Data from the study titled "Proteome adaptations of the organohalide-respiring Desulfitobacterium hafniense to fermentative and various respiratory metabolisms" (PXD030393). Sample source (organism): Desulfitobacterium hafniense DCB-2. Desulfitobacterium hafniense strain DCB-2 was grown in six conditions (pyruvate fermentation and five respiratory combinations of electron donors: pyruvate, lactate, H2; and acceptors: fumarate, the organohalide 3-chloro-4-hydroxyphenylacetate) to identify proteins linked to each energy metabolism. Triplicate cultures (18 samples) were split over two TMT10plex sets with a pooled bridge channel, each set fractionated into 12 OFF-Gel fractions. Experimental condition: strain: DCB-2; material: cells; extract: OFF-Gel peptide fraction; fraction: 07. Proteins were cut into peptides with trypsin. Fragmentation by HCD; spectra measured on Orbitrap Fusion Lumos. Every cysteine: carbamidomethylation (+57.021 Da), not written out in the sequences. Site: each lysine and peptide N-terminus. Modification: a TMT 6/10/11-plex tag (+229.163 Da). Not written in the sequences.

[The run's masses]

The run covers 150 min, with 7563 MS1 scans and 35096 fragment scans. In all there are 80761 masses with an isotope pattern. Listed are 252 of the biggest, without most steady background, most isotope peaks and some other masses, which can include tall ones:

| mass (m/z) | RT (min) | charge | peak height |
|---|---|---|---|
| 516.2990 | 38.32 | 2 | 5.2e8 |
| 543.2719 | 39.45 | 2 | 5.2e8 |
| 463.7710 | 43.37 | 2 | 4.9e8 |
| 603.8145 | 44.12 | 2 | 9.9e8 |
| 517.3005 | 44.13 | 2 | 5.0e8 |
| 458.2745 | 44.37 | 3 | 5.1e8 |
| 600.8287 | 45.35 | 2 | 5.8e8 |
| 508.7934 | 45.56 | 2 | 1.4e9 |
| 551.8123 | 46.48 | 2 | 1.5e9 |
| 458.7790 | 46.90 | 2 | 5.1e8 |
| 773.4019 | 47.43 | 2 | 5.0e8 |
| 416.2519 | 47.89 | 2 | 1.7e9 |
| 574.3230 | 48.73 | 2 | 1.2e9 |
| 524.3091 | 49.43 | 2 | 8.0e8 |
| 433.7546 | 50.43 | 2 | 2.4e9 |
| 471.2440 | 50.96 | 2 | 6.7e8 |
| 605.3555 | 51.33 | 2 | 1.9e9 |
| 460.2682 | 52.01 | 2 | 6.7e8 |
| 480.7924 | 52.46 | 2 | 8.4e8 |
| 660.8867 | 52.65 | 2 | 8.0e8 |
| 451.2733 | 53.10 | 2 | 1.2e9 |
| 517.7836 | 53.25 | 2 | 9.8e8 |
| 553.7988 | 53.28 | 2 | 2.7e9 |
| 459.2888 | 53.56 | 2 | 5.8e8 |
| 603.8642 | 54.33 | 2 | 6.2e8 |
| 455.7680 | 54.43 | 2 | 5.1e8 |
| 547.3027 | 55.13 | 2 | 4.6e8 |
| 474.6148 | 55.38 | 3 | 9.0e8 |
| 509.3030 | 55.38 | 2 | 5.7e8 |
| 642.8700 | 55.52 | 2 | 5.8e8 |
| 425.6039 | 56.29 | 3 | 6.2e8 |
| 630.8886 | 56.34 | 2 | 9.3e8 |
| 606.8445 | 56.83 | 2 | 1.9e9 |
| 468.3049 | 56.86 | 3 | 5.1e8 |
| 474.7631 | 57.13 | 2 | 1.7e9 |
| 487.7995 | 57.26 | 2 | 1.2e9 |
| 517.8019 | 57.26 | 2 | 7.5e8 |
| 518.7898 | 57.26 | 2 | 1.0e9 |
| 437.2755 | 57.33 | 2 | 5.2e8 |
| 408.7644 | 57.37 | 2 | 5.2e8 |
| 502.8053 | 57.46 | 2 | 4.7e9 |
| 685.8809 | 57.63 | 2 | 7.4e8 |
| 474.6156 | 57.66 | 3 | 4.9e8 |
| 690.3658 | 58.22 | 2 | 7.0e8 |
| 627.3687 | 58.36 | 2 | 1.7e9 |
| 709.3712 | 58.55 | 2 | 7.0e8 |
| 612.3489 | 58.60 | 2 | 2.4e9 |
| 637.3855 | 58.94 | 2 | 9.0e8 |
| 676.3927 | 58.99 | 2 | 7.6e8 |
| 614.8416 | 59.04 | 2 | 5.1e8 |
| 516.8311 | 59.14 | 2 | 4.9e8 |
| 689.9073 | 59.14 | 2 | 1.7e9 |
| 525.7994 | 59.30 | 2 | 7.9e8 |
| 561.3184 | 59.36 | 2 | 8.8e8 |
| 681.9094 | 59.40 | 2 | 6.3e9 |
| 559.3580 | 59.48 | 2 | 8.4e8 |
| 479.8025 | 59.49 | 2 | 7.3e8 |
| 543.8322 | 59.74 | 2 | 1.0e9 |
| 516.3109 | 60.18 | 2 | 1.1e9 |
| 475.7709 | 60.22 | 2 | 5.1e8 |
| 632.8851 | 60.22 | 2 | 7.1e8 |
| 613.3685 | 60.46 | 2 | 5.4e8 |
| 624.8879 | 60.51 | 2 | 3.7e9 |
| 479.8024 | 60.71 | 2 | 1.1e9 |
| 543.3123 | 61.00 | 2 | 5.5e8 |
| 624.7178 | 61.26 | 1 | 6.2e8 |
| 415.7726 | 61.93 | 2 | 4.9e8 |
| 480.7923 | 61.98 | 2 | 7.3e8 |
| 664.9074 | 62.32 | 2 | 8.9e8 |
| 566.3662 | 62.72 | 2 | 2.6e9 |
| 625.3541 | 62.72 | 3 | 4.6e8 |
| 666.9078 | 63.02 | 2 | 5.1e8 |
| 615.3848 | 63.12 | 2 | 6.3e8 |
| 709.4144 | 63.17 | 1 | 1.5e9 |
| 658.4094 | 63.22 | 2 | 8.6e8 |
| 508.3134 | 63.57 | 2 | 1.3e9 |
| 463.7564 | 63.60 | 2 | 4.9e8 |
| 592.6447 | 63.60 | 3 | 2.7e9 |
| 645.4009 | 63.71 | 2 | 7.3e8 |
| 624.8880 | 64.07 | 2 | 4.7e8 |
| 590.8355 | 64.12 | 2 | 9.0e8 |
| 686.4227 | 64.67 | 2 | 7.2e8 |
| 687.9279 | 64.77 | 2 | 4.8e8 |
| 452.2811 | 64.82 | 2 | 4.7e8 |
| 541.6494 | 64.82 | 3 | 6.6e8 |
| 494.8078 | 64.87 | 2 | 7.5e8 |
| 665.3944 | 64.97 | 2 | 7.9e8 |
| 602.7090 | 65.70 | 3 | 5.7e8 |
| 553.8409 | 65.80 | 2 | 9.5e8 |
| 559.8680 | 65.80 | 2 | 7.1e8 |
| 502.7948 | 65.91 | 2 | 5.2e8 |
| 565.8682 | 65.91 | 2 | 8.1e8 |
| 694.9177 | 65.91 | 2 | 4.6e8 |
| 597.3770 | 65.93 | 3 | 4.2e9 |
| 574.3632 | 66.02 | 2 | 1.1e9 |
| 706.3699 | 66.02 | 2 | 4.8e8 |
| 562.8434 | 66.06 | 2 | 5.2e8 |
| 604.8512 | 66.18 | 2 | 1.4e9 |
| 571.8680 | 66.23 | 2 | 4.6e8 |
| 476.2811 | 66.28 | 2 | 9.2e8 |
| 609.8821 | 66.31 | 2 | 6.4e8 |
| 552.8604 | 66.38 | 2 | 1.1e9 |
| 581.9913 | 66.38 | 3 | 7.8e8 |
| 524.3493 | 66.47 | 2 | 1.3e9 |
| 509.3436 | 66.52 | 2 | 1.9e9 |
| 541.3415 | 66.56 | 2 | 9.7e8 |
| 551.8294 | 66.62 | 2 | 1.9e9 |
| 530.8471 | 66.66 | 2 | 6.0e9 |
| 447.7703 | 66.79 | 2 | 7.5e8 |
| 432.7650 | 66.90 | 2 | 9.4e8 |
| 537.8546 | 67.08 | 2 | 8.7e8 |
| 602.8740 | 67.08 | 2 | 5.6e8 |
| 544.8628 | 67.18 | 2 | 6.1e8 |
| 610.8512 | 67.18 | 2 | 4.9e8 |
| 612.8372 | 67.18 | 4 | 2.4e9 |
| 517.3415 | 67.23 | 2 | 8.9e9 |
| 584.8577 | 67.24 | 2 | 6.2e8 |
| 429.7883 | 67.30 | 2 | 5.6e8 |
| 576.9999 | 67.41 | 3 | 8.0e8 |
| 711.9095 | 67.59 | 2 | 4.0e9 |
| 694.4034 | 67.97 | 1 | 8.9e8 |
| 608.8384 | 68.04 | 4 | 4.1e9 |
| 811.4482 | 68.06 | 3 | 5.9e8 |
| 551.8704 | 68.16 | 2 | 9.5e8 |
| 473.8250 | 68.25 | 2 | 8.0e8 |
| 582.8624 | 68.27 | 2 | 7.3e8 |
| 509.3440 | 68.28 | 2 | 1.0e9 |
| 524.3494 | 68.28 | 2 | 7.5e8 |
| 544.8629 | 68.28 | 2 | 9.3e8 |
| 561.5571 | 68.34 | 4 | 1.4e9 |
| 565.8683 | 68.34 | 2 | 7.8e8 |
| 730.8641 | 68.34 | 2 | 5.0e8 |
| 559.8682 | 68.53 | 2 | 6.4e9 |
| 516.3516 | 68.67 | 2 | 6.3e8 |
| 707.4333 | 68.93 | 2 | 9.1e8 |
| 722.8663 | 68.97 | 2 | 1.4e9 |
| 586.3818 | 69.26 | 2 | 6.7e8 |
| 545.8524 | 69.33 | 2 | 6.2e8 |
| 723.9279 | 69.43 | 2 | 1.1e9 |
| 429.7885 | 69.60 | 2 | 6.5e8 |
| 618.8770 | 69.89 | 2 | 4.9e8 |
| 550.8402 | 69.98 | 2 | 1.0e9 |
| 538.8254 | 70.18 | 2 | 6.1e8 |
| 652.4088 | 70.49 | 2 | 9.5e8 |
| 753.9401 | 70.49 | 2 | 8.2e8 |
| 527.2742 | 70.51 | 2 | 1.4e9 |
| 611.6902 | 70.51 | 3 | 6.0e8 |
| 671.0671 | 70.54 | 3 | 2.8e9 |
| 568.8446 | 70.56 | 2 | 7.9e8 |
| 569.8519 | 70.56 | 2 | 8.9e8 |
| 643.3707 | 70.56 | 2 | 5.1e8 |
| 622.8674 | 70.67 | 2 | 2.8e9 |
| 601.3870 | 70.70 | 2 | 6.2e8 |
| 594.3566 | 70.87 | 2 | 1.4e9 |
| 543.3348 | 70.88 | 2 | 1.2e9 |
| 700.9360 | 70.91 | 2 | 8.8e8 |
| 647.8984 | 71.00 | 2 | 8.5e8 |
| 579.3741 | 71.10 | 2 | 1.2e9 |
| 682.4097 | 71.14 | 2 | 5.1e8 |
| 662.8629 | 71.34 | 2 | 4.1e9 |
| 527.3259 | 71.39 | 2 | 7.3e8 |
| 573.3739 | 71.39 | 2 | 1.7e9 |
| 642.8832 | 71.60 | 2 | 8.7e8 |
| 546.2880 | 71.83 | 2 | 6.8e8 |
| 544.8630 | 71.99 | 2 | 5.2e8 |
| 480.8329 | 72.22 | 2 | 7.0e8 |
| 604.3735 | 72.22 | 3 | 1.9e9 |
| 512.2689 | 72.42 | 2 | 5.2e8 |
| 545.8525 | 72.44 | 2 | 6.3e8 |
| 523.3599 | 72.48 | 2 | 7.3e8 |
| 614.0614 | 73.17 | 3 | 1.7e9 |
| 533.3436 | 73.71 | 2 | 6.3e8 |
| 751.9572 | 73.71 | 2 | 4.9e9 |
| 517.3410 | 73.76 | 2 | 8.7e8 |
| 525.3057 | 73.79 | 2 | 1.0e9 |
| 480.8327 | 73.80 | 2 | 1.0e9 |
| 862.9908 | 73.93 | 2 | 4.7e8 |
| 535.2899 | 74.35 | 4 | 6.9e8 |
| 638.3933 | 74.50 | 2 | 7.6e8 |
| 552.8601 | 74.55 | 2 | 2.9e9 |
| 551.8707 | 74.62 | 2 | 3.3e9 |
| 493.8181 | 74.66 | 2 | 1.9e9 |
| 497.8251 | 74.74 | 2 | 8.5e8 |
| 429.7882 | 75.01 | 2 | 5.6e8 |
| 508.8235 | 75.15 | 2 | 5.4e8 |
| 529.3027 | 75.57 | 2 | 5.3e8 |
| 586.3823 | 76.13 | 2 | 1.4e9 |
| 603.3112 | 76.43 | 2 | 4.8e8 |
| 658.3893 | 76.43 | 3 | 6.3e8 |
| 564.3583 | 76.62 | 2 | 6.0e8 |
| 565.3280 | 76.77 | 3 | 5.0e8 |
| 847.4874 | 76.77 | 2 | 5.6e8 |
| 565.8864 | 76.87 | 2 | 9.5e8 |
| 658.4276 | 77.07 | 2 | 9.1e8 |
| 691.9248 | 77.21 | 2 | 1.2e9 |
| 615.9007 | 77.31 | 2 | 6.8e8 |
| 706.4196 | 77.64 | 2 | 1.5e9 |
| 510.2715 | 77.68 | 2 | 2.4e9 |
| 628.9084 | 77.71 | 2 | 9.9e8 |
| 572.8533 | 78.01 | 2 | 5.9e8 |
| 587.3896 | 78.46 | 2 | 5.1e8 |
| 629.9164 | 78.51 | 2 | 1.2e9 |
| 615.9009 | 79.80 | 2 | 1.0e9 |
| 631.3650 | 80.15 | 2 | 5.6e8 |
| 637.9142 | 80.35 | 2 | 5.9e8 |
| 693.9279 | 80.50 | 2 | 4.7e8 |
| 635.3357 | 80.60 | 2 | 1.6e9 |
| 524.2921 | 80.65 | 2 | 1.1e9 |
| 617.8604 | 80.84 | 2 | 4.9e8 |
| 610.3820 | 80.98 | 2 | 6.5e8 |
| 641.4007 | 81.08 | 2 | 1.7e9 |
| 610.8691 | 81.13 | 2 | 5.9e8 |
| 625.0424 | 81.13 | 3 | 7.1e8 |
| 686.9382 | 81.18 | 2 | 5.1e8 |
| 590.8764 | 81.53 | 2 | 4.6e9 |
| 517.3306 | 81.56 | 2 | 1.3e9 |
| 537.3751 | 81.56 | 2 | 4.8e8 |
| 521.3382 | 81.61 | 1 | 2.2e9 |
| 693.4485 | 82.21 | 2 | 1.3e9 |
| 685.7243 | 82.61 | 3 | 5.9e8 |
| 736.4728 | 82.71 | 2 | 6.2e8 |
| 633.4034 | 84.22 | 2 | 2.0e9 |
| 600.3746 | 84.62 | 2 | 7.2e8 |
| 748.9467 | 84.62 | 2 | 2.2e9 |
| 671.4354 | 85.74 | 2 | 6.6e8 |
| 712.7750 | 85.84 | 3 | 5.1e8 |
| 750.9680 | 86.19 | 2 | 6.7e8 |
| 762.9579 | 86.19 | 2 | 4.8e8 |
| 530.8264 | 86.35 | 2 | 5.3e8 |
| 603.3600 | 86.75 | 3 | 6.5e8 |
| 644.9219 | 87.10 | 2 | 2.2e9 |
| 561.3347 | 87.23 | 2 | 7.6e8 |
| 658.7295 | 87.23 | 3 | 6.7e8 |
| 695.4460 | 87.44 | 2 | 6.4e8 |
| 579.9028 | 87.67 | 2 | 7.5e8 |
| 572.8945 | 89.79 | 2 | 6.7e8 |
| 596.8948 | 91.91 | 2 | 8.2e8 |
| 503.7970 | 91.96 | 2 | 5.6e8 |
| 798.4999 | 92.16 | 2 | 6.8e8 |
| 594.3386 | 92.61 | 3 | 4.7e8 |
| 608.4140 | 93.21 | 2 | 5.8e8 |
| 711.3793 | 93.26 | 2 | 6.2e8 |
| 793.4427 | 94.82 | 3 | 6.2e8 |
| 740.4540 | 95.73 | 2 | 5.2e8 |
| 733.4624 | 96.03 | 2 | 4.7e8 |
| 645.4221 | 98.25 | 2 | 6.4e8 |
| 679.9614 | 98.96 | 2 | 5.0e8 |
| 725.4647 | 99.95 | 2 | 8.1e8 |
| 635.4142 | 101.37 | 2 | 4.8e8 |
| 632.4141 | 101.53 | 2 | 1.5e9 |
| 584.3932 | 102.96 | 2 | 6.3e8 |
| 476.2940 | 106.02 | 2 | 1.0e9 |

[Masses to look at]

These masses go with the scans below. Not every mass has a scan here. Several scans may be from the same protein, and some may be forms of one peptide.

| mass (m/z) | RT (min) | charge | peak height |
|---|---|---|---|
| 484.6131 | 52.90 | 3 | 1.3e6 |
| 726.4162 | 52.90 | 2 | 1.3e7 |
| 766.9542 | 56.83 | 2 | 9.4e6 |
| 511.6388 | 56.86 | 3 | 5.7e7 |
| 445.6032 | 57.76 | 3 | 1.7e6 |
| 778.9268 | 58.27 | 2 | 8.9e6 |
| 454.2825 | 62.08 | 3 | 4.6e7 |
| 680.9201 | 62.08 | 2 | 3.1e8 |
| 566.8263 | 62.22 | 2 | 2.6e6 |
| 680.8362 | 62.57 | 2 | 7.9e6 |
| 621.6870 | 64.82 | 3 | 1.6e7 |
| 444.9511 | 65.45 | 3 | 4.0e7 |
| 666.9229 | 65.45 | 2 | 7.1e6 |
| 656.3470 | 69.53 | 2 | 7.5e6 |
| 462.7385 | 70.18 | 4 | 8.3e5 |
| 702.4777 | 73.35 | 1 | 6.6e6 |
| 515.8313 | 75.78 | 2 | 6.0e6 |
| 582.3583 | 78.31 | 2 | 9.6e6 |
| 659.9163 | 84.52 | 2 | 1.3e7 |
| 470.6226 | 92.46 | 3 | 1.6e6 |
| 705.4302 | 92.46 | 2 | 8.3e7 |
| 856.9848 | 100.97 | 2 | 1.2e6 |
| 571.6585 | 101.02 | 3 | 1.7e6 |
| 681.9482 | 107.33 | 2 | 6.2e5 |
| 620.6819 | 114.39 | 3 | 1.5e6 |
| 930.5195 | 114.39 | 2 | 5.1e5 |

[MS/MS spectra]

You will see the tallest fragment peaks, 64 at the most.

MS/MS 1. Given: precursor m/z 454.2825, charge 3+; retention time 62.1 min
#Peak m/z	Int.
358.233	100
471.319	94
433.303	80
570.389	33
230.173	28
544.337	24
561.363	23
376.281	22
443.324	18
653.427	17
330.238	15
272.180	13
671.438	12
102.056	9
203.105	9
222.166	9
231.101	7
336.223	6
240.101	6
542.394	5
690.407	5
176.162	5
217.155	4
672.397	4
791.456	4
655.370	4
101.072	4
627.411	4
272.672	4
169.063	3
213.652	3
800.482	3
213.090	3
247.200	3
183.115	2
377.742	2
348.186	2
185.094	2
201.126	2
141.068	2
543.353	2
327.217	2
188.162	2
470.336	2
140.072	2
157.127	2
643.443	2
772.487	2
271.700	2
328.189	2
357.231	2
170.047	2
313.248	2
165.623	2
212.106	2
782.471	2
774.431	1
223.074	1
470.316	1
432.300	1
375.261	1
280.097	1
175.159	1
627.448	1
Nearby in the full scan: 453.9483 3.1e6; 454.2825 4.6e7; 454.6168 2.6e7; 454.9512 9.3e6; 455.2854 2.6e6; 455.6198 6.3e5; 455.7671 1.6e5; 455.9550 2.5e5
Proposed sequence: QIVTEQGK, probability 0.99
Protein: YlqD protein (Dhaf_0734, B8FW12)
Identified fragments:
b1: 358.233
b2: 471.319
y2: 433.303
b3: 570.389
cleaved tag: 230.173
y3-NH3: 544.337
y3: 561.363
y1: 376.281
a2: 443.324
b4-H2O: 653.427
a1: 330.238
b4: 671.438
immonium E: 102.056
int TE-CO: 203.105
int TE: 231.101
a3: 542.394
y4: 690.407
y2++: 217.155
y4-H2O: 672.397
y5: 791.456
immonium Q: 101.072
y3-NH3++: 272.672
b5: 800.482
int TE-H2O: 213.090
int VT-H2O: 183.115
int VT: 201.126
y3-H2O: 543.353
a4: 643.443
a5: 772.487
b5-H2O: 782.471
y5-NH3: 774.431

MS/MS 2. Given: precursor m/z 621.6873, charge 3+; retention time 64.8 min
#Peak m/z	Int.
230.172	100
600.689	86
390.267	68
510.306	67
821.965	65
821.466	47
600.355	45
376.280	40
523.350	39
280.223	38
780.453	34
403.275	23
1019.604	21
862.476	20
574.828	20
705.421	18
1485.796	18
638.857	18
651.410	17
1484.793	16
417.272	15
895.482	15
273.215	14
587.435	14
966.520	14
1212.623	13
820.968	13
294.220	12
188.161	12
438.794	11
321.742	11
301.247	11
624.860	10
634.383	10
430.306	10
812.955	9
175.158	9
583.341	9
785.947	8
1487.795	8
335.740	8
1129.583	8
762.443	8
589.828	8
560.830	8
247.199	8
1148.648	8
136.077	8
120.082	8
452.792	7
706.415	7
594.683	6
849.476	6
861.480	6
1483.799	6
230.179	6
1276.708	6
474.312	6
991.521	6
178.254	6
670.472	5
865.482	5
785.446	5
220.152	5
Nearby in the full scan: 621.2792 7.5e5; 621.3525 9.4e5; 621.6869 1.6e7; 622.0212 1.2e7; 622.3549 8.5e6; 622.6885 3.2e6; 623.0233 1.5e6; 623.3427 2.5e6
Proposed sequence: KM(+15.99)YADEQFK, probability 0.99
Protein: 4Fe-4S ferredoxin-type domain-containing protein (Dhaf_3083, B8G045)
Identified fragments:
cleaved tag: 230.172
precursor-CH4SO+++ 13C: 600.689
precursor-CH4SO+++: 600.355
y1: 376.280
y2: 523.350
y4: 780.453
b5-CH4SO: 1019.604
y3: 651.410
y5: 895.482
b1: 587.435
y6: 966.520
y8-CH4SO: 1212.623
b1++: 294.220
y3-NH3: 634.383
y7: 1129.583
y4-H2O: 762.443
b6-CH4SO: 1148.648
immonium Y: 136.077
immonium F: 120.082
b7-CH4SO: 1276.708
b2-CH4SO: 670.472

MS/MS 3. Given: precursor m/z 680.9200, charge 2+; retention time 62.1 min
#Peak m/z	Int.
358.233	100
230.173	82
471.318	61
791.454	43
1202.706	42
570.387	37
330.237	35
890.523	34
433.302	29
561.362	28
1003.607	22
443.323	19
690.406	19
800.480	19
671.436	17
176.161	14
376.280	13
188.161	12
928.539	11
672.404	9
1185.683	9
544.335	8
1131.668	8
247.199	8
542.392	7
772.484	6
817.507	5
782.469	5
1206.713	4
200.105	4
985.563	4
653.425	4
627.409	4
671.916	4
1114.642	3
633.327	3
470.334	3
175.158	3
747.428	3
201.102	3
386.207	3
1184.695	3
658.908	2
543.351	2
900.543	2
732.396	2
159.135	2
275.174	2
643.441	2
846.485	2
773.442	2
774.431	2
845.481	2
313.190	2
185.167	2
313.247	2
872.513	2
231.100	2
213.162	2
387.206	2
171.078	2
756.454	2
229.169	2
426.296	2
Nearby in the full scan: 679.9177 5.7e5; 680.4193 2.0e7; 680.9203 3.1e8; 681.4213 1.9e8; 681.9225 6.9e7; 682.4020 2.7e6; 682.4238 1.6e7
Same neutral mass as scan 1, in a different charge state and at about the same time. Shared peaks include scan 1's b3, b4, b5, y1, y2, y3, y4 and y5.
Proposed sequence: QIVTEQGK, probability 0.99
Protein: YlqD protein (Dhaf_0734, B8FW12)
Identified fragments:
b1: 358.233
cleaved tag: 230.173
b2: 471.318
y5: 791.454
b3: 570.387
a1: 330.237
y6: 890.523
y2: 433.302
y3: 561.362
y7: 1003.607
a2: 443.323
y4: 690.406
b5: 800.480
b4: 671.436
y1: 376.280
b6: 928.539
precursor-NH3++: 672.404
y3-NH3: 544.335
a3: 542.392
a5: 772.484
b5-H2O: 782.469
b7: 985.563
b4-H2O: 653.425
precursor-H2O++: 671.916
y3-H2O: 543.351
a6: 900.543
a4: 643.441
y5-H2O: 773.442
y5-NH3: 774.431
int IV-CO: 185.167
y6-H2O: 872.513
int TE: 231.100
int IV: 213.162

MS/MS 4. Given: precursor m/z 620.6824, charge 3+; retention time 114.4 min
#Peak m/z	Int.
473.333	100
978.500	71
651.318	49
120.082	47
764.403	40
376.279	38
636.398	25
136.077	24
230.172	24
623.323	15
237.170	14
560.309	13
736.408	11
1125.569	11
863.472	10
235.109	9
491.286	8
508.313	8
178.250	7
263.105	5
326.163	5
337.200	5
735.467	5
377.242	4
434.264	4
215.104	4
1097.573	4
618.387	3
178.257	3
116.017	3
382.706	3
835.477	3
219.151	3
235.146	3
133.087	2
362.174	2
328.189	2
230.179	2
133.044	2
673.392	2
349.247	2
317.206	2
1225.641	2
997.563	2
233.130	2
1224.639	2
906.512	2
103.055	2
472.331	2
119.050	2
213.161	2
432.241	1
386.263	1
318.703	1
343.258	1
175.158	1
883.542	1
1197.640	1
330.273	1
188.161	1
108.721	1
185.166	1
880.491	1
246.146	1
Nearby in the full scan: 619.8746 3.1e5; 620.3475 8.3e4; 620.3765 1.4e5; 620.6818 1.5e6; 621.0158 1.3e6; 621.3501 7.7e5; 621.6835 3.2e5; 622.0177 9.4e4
Proposed sequence: FGGCLVDFVYPK, probability 0.99
Protein: 4Fe-4S ferredoxin-type domain-containing protein (Dhaf_3083, B8G045)
Identified fragments:
y2: 473.333
b7: 978.500
b4: 651.318
immonium F: 120.082
b5: 764.403
y1: 376.279
y3: 636.398
immonium Y: 136.077
cleaved tag: 230.172
a4: 623.323
y2++: 237.170
a5: 736.408
b8: 1125.569
b6: 863.472
int DF-CO: 235.109
b3: 491.286
int DF: 263.105
y4: 735.467
b1: 377.242
b2: 434.264
int VD: 215.104
a8: 1097.573
y3-H2O: 618.387
a6: 835.477
int VDF: 362.174
int LVD: 328.189
immonium C(cam): 133.044
a1: 349.247
b9 13C: 1225.641
y6: 997.563
b9: 1224.639
int LV: 213.161
y3++: 318.703
int LV-CO: 185.166

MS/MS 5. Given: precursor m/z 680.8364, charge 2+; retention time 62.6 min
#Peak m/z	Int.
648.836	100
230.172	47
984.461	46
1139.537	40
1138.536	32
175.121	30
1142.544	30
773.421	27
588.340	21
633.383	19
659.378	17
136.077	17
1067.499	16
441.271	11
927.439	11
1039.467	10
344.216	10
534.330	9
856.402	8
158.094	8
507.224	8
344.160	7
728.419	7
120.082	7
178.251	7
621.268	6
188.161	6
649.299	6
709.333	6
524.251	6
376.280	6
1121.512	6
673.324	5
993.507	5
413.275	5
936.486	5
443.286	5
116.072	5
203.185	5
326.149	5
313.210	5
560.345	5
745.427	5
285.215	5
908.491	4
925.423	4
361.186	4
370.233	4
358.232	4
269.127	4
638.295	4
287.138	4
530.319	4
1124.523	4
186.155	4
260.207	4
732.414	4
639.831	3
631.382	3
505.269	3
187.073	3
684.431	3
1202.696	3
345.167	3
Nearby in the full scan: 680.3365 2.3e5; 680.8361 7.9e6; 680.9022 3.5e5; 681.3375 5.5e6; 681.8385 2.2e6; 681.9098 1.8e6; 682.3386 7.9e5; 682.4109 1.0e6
Proposed sequence: M(+15.99)GAFANYGER, probability 0.99
Protein: Citrate lyase alpha chain (Dhaf_4206, B8FTX1)
Identified fragments:
precursor-CH4SO++: 648.836
cleaved tag: 230.172
y9: 984.461
y1: 175.121
b6-CH4SO: 773.421
b4-CH4SO: 588.340
b5-CH4SO: 659.378
immonium Y: 136.077
b3-CH4SO: 441.271
y8: 927.439
y7: 856.402
y1-NH3: 158.094
y4-NH3: 507.224
y3-NH3: 344.160
immonium F: 120.082
y5-NH3: 621.268
y6: 709.333
y4: 524.251
b8-CH4SO: 993.507
b7-CH4SO: 936.486
y3: 361.186
b2-CH4SO: 370.233
y5: 638.295
y2-NH3: 287.138
b3: 505.269

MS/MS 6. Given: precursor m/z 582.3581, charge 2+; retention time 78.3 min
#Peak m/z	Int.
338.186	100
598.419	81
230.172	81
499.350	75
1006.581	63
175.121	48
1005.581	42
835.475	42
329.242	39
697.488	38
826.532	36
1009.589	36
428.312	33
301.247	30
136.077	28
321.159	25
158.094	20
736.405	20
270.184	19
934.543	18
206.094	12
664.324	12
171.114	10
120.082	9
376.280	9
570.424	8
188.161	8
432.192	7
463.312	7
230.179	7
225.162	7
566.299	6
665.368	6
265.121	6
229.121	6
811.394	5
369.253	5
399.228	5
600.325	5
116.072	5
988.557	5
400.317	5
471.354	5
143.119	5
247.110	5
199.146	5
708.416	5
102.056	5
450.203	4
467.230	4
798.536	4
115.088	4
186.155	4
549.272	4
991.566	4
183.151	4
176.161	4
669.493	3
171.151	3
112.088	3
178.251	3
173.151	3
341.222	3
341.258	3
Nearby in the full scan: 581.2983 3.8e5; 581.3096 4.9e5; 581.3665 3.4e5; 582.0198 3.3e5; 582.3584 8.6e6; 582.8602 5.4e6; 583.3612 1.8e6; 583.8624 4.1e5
Proposed sequence: VVAVVEYR, probability 0.99
Protein: Citrate lyase alpha chain (Dhaf_4206, B8FTX1)
Identified fragments:
y2: 338.186
b4: 598.419
cleaved tag: 230.172
b3: 499.350
y1: 175.121
y7: 835.475
b1: 329.242
b5: 697.488
b6: 826.532
b2: 428.312
a1: 301.247
immonium Y: 136.077
y2-NH3: 321.159
y1-NH3: 158.094
y6: 736.405
int VAV: 270.184
int VA: 171.114
a4: 570.424
y4: 566.299
y5: 665.368
int VE: 229.121
int VAVV: 369.253
int AVVE: 399.228
a2: 400.317
a3: 471.354
int VA-CO: 143.119
int VV: 199.146
immonium E: 102.056
y3-NH3: 450.203
y3: 467.230
a6: 798.536
y4-NH3: 549.272
a5: 669.493
int VV-CO: 171.151
immonium R-NH3: 112.088

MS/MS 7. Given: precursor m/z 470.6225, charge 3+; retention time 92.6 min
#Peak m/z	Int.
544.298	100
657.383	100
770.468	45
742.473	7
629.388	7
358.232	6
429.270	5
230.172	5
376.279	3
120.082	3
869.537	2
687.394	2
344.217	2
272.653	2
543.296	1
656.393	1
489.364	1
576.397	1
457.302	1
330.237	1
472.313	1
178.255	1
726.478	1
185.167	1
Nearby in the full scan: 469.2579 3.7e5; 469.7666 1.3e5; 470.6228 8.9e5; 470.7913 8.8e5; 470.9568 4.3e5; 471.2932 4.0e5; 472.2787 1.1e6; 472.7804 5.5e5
Proposed sequence: NLTEFSLK, probability 0.90
Protein: YlqD protein (Dhaf_0734, B8FW12)
Identified fragments:
cleaved tag: 230.172
y1: 376.279
immonium F: 120.082
b4: 687.394
b1: 344.217
y2: 489.364
y3: 576.397
b2: 457.302

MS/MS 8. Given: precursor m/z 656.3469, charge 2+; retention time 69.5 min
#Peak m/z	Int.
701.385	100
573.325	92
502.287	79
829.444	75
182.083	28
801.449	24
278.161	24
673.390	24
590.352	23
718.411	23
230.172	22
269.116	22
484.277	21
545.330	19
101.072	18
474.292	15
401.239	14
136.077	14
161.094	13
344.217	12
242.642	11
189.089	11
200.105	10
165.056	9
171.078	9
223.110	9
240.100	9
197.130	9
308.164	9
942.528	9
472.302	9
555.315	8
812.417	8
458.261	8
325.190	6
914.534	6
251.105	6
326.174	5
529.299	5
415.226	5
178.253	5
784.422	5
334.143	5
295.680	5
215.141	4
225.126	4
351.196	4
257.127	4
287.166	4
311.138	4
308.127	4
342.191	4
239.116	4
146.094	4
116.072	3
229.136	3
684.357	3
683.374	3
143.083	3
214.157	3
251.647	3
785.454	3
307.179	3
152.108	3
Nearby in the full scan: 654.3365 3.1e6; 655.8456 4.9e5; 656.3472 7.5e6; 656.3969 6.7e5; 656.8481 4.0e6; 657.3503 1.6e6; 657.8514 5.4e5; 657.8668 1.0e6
Proposed sequence: NGTAQQLTSY, probability 0.99
Protein: 4Fe-4S ferredoxin-type domain-containing protein (Dhaf_3083, B8G045)
Identified fragments:
b5: 701.385
b4: 573.325
b3: 502.287
b6: 829.444
y1: 182.083
a6: 801.449
a5: 673.390
cleaved tag: 230.172
y2: 269.116
b3-H2O: 484.277
a4: 545.330
immonium Q: 101.072
a3: 474.292
b2: 401.239
immonium Y: 136.077
int TS-CO: 161.094
b1: 344.217
int TS: 189.089
int AQ: 200.105
int TS-H2O: 171.078
int LT-H2O: 197.130
b7: 942.528
b4-H2O: 555.315
b6-NH3: 812.417
a7: 914.534
y2-H2O: 251.105
int LT: 215.141
int QQ: 257.127
b5-NH3: 684.357
b5-H2O: 683.374

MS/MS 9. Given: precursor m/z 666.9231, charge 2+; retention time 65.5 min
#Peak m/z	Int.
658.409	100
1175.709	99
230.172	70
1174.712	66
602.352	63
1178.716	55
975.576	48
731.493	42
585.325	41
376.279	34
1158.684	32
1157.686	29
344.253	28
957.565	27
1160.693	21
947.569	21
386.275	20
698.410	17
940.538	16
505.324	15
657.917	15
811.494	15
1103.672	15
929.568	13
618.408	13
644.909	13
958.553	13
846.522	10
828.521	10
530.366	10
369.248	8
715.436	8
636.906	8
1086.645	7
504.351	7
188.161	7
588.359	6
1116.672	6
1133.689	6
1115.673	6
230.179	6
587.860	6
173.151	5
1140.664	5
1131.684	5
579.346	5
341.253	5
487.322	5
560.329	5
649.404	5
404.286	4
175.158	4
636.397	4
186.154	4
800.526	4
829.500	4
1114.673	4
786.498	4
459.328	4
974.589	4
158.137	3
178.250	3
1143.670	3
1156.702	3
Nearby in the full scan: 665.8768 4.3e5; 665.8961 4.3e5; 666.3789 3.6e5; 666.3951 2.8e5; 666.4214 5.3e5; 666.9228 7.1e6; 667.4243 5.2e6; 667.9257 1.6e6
Proposed sequence: RTDLLEK, probability 0.99
Protein: Citrate lyase alpha chain (Dhaf_4206, B8FTX1)
Identified fragments:
precursor-NH3++: 658.409
cleaved tag: 230.172
b3: 602.352
y4: 731.493
b3-NH3: 585.325
y1: 376.279
b6: 957.565
y6: 947.569
b1: 386.275
b4-NH3: 698.410
b6-NH3: 940.538
y2: 505.324
precursor-H2O++: 657.917
b5-NH3: 811.494
y6-H2O: 929.568
y3: 618.408
y5: 846.522
b5: 828.521
b4: 715.436
b2: 487.322
a5: 800.526
y5-NH3: 829.500
a2: 459.328

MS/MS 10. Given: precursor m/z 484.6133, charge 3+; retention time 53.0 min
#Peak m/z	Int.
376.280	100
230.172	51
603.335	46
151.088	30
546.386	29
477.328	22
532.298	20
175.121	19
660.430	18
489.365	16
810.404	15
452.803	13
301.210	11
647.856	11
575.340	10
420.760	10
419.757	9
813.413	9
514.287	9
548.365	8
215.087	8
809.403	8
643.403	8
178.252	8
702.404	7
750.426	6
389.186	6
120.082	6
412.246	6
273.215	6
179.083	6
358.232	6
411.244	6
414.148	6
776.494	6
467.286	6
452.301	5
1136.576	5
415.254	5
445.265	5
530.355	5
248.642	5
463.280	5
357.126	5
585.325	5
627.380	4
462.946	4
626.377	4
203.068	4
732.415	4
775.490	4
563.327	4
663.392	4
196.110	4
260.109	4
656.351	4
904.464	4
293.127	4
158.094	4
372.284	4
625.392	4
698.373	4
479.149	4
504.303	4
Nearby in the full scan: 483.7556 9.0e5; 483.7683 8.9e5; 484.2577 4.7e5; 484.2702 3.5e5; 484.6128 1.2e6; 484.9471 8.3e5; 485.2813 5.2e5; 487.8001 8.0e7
Proposed sequence: QSSAVSDATK, probability 0.99
Protein: Flagellar hook capping protein (Dhaf_4125, B8FTP2)
Identified fragments:
y1: 376.280
cleaved tag: 230.172
b4: 603.335
y2: 477.328
b3: 532.298
a4: 575.340
b3-H2O: 514.287
y3: 548.365
b5: 702.404
y5: 750.426
b1: 358.232
b2: 445.265
y3-H2O: 530.355
b4-H2O: 585.325
y5-H2O: 732.415
y4: 663.392
b7: 904.464
a3: 504.303

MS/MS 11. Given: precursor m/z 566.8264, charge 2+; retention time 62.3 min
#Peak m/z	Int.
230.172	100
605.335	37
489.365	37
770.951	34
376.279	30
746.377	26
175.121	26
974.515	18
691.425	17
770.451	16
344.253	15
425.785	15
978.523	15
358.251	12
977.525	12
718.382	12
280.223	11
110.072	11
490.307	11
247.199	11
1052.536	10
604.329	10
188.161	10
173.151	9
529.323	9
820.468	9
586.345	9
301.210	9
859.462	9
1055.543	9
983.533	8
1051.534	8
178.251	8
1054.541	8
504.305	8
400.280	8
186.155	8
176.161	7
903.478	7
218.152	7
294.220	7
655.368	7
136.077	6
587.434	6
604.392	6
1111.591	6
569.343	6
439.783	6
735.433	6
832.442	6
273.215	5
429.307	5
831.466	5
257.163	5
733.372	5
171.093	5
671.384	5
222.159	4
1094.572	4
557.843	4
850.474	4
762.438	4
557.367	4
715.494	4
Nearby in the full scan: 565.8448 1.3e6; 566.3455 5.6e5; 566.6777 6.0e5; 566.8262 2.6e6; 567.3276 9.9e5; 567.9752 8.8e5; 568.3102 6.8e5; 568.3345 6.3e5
Proposed sequence: AVEGCIVR, probability 0.99
Protein: N(6)-L-threonylcarbamoyladenine synthase (Dhaf_3503, B8FQ60)
Identified fragments:
cleaved tag: 230.172
b5: 746.377
y1: 175.121
a5: 718.382
y5: 604.329
b3: 529.323
b4: 586.345
b1: 301.210
b6: 859.462
b2: 400.280
y7: 832.442
a1: 273.215
a6: 831.466
y2-NH3: 257.163
y6: 733.372

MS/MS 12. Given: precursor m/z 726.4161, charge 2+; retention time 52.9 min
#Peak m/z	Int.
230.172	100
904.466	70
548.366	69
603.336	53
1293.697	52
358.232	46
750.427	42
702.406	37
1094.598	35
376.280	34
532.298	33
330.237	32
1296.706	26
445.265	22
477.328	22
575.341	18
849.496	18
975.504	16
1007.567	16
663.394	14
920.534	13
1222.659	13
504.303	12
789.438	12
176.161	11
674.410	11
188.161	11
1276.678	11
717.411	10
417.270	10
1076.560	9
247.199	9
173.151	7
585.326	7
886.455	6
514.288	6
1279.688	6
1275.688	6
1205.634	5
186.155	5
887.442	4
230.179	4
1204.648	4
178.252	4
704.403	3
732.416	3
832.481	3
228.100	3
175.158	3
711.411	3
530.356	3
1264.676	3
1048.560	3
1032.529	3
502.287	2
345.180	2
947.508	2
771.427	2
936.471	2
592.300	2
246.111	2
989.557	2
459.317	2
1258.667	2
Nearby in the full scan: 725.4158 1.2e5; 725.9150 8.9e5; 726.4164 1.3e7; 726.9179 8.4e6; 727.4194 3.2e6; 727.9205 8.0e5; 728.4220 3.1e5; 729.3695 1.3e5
Same neutral mass as scan 10, at another charge and at about the same time. Shared peaks include scan 10's b4, b5, b7, y1, y2, y3, y4 and y5.
Proposed sequence: QSSAVSDATK, probability 0.99
Protein: Flagellar hook capping protein (Dhaf_4125, B8FTP2)
Identified fragments:
cleaved tag: 230.172
b7: 904.466
y3: 548.366
b4: 603.336
b1: 358.232
y5: 750.427
b5: 702.406
y9: 1094.598
y1: 376.280
b3: 532.298
a1: 330.237
b2: 445.265
y2: 477.328
a4: 575.341
y6: 849.496
b8: 975.504
y8: 1007.567
y4: 663.394
y7: 920.534
a3: 504.303
b6: 789.438
a5: 674.410
precursor-H2O++: 717.411
a2: 417.270
b9: 1076.560
b4-H2O: 585.326
b7-H2O: 886.455
b3-H2O: 514.288
b7-NH3: 887.442
y5-H2O: 732.416
int SSA-H2O: 228.100
y3-H2O: 530.356
a9: 1048.560
int SSAV: 345.180
a8: 947.508
b6-H2O: 771.427
int SSA: 246.111
y8-H2O: 989.557
y2-H2O: 459.317

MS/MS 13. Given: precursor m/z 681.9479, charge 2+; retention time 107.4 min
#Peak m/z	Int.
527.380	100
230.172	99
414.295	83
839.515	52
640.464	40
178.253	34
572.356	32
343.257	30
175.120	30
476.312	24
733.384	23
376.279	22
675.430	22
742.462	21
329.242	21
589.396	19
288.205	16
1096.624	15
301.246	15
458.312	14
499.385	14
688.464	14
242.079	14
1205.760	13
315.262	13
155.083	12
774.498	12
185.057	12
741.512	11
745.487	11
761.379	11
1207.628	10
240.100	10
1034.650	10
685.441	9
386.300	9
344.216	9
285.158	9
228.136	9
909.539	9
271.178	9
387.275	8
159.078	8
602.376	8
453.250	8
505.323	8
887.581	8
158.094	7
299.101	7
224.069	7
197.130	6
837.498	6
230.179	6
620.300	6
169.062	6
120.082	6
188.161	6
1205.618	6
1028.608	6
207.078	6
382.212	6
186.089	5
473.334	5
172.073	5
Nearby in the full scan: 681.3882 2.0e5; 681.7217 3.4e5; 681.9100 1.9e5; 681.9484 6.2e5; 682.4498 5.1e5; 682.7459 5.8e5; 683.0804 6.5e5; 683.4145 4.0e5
Proposed sequence: VFLVGLEK, probability 0.99
Protein: 4Fe-4S ferredoxin-type domain-containing protein (Dhaf_3083, B8G045)
Identified fragments:
cleaved tag: 230.172
b2: 476.312
y1: 376.279
y4: 675.430
b1: 329.242
b3: 589.396
a1: 301.246
b4: 688.464
y5: 774.498
b5: 745.487
y7: 1034.650
y2: 505.323
y6: 887.581
immonium F: 120.082

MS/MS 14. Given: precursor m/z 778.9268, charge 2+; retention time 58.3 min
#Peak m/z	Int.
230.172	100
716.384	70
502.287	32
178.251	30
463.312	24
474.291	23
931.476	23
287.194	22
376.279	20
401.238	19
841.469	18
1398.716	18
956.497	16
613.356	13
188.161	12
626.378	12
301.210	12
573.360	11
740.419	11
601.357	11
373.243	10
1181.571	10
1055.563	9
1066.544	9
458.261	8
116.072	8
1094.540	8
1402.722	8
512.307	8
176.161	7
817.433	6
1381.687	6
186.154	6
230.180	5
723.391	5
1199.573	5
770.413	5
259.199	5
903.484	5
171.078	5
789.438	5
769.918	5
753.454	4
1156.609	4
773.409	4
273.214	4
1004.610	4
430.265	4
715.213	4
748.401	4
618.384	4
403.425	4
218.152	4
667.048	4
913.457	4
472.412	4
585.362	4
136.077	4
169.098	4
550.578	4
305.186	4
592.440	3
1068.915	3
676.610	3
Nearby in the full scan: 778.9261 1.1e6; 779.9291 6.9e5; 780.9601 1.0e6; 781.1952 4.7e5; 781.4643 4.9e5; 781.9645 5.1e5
Proposed sequence: GNTVDTNYSK, probability 0.99
Protein: Flagellar hook capping protein (Dhaf_4125, B8FTP2)
Identified fragments:
cleaved tag: 230.172
b5: 716.384
b3: 502.287
y2: 463.312
a3: 474.291
b7: 931.476
b1: 287.194
y1: 376.279
b2: 401.238
y5: 841.469
y6: 956.497
y3: 626.378
a4: 573.360
y4: 740.419
b4: 601.357
a2: 373.243
b9: 1181.571
y7: 1055.563
a8: 1066.544
b8: 1094.540
b6: 817.433
y4-NH3: 723.391
precursor-NH3++: 770.413
a1: 259.199
a7: 903.484
a6: 789.438
precursor-H2O++: 769.918
y8: 1156.609
b7-H2O: 913.457
immonium Y: 136.077

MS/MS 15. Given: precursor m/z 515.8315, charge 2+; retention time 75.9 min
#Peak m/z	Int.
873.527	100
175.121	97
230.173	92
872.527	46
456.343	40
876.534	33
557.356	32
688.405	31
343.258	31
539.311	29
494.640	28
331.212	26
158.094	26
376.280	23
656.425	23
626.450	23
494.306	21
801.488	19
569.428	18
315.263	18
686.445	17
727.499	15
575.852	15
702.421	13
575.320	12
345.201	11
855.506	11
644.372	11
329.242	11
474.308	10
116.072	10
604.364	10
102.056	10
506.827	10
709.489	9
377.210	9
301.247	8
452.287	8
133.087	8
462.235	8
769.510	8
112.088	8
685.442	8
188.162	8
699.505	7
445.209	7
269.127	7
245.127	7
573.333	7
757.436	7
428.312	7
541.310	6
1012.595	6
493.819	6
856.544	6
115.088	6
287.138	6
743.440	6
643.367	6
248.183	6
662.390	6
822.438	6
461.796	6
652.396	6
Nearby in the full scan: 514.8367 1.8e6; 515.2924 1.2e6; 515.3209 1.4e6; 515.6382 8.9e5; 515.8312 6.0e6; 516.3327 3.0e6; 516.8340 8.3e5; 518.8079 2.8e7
Proposed sequence: ILIGTER, probability 0.99
Protein: Arylsulfotransferase (Dhaf_3734, B8FRJ0)
Identified fragments:
y1: 175.121
cleaved tag: 230.173
b2: 456.343
y6: 688.405
b1: 343.258
y1-NH3: 158.094
b4: 626.450
b3: 569.428
a1: 315.263
b5: 727.499
y5: 575.320
immonium E: 102.056
precursor-H2O++: 506.827
b5-H2O: 709.489
y4: 462.235
immonium R-NH3: 112.088
a5: 699.505
y4-NH3: 445.209
b6: 856.544
y2-NH3: 287.138

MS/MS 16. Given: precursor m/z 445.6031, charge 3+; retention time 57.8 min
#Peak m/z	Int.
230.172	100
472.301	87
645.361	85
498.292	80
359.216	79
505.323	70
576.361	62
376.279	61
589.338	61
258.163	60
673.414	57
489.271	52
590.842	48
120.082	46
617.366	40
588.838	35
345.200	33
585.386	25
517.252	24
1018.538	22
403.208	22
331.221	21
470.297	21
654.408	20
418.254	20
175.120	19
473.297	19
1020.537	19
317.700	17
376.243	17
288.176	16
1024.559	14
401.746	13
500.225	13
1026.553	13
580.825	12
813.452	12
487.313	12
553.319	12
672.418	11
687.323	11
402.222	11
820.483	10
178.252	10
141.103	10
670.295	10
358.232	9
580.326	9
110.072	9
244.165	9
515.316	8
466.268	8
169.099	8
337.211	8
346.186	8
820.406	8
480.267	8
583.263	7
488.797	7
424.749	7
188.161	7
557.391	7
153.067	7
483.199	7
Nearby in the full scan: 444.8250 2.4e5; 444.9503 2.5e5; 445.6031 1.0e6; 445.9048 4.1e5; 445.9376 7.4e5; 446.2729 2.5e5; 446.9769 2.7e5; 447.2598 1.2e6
Proposed sequence: ERFPAEK, probability 0.99
Protein: Heme response regulator HssR (Dhaf_1740, B8FPX2)
Identified fragments:
cleaved tag: 230.172
b3-NH3: 645.361
b2-NH3: 498.292
b1: 359.216
y2: 505.323
y3: 576.361
y1: 376.279
b2++: 258.163
y4: 673.414
immonium F: 120.082
a1: 331.221
b5-NH3: 813.452
y2-H2O: 487.313
y5: 820.483
int PA-CO: 141.103
b2: 515.316
int PA: 169.099
y4++: 337.211
b6++: 480.267
y6++: 488.797

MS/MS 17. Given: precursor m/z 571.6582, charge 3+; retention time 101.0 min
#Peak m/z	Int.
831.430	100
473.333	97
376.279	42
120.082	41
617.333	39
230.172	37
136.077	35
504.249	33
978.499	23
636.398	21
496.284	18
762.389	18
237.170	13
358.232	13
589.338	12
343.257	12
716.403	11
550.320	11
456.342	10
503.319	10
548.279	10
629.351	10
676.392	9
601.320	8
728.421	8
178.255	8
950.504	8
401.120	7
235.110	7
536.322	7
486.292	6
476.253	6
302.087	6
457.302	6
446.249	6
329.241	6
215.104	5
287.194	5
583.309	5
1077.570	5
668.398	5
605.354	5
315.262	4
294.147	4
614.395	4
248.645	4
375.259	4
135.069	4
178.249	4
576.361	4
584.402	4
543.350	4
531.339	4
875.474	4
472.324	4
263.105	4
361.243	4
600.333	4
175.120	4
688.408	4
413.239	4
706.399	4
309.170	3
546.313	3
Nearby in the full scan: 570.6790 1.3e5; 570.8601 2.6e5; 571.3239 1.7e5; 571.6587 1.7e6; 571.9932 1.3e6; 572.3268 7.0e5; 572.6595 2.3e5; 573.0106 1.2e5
Compared with scan 4, the neutral mass is about 147.07 Da lighter. The peaks in common include scan 4's y1, y2, y2++ and y3. Moved by the same mass: that scan's b2 to 287.194 (b1 here), b4 to 504.249 (b3 here), b5 to 617.333 (b4 here), b6 to 716.403 (b5 here), b7 to 831.430 (b6 here).
Proposed sequence: GGCLVDFVYPK, probability 0.99
Protein: 4Fe-4S ferredoxin-type domain-containing protein (Dhaf_3083, B8G045)
Identified fragments:
b6: 831.430
y2: 473.333
y1: 376.279
immonium F: 120.082
b4: 617.333
cleaved tag: 230.172
immonium Y: 136.077
b3: 504.249
b7: 978.499
y3: 636.398
y2++: 237.170
a4: 589.338
b5: 716.403
a7: 950.504
int DF-CO: 235.110
a3: 476.253
int VD: 215.104
b1: 287.194
b8: 1077.570
int DF: 263.105
a5: 688.408

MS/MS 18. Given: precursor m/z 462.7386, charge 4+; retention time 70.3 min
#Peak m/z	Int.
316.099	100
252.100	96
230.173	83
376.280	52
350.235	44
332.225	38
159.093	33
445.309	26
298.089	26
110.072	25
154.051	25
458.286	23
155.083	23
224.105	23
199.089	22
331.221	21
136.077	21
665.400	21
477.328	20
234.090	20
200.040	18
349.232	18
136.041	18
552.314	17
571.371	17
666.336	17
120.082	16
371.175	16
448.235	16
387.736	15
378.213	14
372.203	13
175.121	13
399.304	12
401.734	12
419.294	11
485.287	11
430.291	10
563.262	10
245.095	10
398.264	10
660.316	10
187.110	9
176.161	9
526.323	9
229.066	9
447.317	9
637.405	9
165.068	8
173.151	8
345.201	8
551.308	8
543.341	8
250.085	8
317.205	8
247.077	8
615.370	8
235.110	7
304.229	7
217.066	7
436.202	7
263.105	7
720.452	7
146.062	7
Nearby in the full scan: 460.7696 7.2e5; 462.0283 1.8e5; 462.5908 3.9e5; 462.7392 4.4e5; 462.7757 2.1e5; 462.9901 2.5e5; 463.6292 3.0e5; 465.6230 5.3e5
Proposed sequence: HANLHWAEPDWSR, probability 0.90
Protein: N(6)-L-threonylcarbamoyladenine synthase (Dhaf_3503, B8FQ60)
Identified fragments:
cleaved tag: 230.173
immonium W: 159.093
immonium H: 110.072
b4: 665.400
b3: 552.314
y3: 448.235
y1: 175.121
b5++: 401.734
y4: 563.262
y5: 660.316
a4: 637.405

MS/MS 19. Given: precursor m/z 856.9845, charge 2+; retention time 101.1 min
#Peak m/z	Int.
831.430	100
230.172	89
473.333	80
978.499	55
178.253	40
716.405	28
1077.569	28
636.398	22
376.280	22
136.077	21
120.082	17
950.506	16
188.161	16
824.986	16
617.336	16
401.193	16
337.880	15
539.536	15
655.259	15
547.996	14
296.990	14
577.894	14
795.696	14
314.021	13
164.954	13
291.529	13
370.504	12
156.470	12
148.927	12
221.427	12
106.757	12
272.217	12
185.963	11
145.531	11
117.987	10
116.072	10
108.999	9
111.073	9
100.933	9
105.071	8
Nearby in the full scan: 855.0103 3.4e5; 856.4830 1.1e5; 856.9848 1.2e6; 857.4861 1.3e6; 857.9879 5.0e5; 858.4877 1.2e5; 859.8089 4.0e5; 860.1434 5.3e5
The same neutral mass as scan 17, in a different charge state and at about the same time. Shared peaks include scan 17's b4, b5, b6, b7, b8, y1, y2 and y3.
Proposed sequence: GGCLVDFVYPK, probability 0.99
Protein: 4Fe-4S ferredoxin-type domain-containing protein (Dhaf_3083, B8G045)
Identified fragments:
b6: 831.430
cleaved tag: 230.172
y2: 473.333
b7: 978.499
b5: 716.405
b8: 1077.569
y3: 636.398
y1: 376.280
immonium Y: 136.077
immonium F: 120.082
a7: 950.506
b4: 617.336

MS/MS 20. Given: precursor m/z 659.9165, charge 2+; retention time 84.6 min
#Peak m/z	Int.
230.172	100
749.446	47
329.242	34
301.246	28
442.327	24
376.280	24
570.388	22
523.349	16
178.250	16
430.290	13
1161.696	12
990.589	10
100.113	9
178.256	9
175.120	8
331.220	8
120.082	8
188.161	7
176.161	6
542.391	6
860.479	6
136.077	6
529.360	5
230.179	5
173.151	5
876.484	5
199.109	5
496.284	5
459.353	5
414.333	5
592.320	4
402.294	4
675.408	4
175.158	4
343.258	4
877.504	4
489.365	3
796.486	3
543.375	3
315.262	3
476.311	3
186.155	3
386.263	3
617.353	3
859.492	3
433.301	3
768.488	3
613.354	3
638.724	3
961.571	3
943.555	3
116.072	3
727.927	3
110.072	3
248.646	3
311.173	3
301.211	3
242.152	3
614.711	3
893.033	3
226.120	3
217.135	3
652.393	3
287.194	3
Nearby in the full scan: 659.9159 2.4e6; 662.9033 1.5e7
Proposed sequence: VLQPEFK, probability 0.99
Protein: Arylsulfotransferase (Dhaf_3734, B8FRJ0)
Identified fragments:
cleaved tag: 230.172
y4: 749.446
b1: 329.242
a1: 301.246
b2: 442.327
y1: 376.280
b3: 570.388
y2: 523.349
y6: 990.589
immonium F: 120.082
a3: 542.391
y5-NH3: 860.479
a2: 414.333
y5: 877.504
b5: 796.486
y5-H2O: 859.492
a5: 768.488
b6: 943.555
int LQ: 242.152
int QP: 226.120
y3: 652.393

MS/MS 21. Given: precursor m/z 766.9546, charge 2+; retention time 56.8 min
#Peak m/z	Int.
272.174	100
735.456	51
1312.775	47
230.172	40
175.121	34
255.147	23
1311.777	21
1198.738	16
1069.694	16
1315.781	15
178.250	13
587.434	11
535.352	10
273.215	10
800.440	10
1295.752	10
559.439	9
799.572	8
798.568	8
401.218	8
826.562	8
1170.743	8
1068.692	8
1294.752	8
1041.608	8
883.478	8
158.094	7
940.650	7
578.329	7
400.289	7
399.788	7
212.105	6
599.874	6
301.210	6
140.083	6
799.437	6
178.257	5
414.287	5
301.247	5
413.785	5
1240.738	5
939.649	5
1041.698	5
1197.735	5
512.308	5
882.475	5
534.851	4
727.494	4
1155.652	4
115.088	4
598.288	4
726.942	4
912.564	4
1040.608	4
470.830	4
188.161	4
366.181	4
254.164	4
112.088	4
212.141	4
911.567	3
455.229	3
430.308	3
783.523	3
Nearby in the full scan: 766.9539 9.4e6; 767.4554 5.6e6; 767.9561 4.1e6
Proposed sequence: KM(+15.99)GVIEEPR, probability 0.99
Protein: 4Fe-4S ferredoxin-type domain-containing protein (Dhaf_3083, B8G045)
Identified fragments:
y2: 272.174
cleaved tag: 230.172
y1: 175.121
y2-NH3: 255.147
b1: 587.434
a1: 559.439
y3: 401.218
b4-CH4SO: 826.562
b6-CH4SO: 1068.692
y1-NH3: 158.094
y7: 799.437
b5-CH4SO: 939.649
b7-CH4SO: 1197.735
y8-CH4SO: 882.475
b3-CH4SO: 727.494
y2-H2O: 254.164
immonium R-NH3: 112.088

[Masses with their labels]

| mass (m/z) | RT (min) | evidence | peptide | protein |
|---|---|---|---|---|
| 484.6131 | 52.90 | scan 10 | QSSAVSDATK | Flagellar hook capping protein (B8FTP2) |
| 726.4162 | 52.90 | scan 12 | QSSAVSDATK | Flagellar hook capping protein (B8FTP2) |
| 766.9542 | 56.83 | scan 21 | KM(+15.99)GVIEEPR | 4Fe-4S ferredoxin-type domain-containing protein (B8G045) |
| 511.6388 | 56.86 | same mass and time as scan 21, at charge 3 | KM(+15.99)GVIEEPR | 4Fe-4S ferredoxin-type domain-containing protein (B8G045) |
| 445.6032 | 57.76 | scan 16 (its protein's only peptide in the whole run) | ERFPAEK | Heme response regulator HssR (B8FPX2) (rests on one peptide) |
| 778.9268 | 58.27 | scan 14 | GNTVDTNYSK | Flagellar hook capping protein (B8FTP2) |
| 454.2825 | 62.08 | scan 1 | QIVTEQGK | YlqD protein (B8FW12) |
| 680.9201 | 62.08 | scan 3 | QIVTEQGK | YlqD protein (B8FW12) |
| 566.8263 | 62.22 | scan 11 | AVEGCIVR | N(6)-L-threonylcarbamoyladenine synthase (B8FQ60) |
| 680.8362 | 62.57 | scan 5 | M(+15.99)GAFANYGER | Citrate lyase alpha chain (B8FTX1) |
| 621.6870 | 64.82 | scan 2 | KM(+15.99)YADEQFK | 4Fe-4S ferredoxin-type domain-containing protein (B8G045) |
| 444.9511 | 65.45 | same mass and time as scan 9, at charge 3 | RTDLLEK | Citrate lyase alpha chain (B8FTX1) |
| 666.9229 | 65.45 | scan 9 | RTDLLEK | Citrate lyase alpha chain (B8FTX1) |
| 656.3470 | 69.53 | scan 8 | NGTAQQLTSY | 4Fe-4S ferredoxin-type domain-containing protein (B8G045) |
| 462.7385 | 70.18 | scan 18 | HANLHWAEPDWSR | N(6)-L-threonylcarbamoyladenine synthase (B8FQ60) |
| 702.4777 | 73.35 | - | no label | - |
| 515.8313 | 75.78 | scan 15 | ILIGTER | Arylsulfotransferase (B8FRJ0) |
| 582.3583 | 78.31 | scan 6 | VVAVVEYR | Citrate lyase alpha chain (B8FTX1) |
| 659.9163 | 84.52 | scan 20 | VLQPEFK | Arylsulfotransferase (B8FRJ0) |
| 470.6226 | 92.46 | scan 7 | NLTEFSLK | YlqD protein (B8FW12) |
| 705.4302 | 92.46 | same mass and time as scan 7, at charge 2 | NLTEFSLK | YlqD protein (B8FW12) |
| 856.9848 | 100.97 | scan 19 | GGCLVDFVYPK | 4Fe-4S ferredoxin-type domain-containing protein (B8G045) |
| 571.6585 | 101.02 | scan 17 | GGCLVDFVYPK | 4Fe-4S ferredoxin-type domain-containing protein (B8G045) |
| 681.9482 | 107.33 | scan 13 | VFLVGLEK | 4Fe-4S ferredoxin-type domain-containing protein (B8G045) |
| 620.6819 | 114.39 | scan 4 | FGGCLVDFVYPK | 4Fe-4S ferredoxin-type domain-containing protein (B8G045) |
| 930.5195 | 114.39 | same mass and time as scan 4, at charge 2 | FGGCLVDFVYPK | 4Fe-4S ferredoxin-type domain-containing protein (B8G045) |

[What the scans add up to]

- Scans 1, 3 and 7: 2 peptides of YlqD protein (Dhaf_0734, B8FW12). These scans cover residues 14-21 and 49-56 of its 137 residues.
- Scans 2, 4, 8, 13, 17, 19 and 21: 6 peptides of 4Fe-4S ferredoxin-type domain-containing protein (Dhaf_3083, B8G045). These scans cover residues 231-238, 256-265, 298-306, 477-488 and 616-624 of its 717 residues.
- Scans 5, 6 and 9: 3 peptides of Citrate lyase alpha chain (Dhaf_4206, B8FTX1). These scans cover residues 27-36, 458-464 and 498-505 of its 518 residues.
- Scans 10, 12 and 14: 2 peptides of Flagellar hook capping protein (Dhaf_4125, B8FTP2). These scans cover residues 2-11 and 20-29 of its 184 residues.
- Scans 11 and 18: 2 peptides of N(6)-L-threonylcarbamoyladenine synthase (Dhaf_3503, B8FQ60). These scans cover residues 238-245 and 286-298 of its 317 residues.
- Scans 15 and 20: 2 peptides of Arylsulfotransferase (Dhaf_3734, B8FRJ0). These scans cover residues 181-187 and 451-457 of its 628 residues.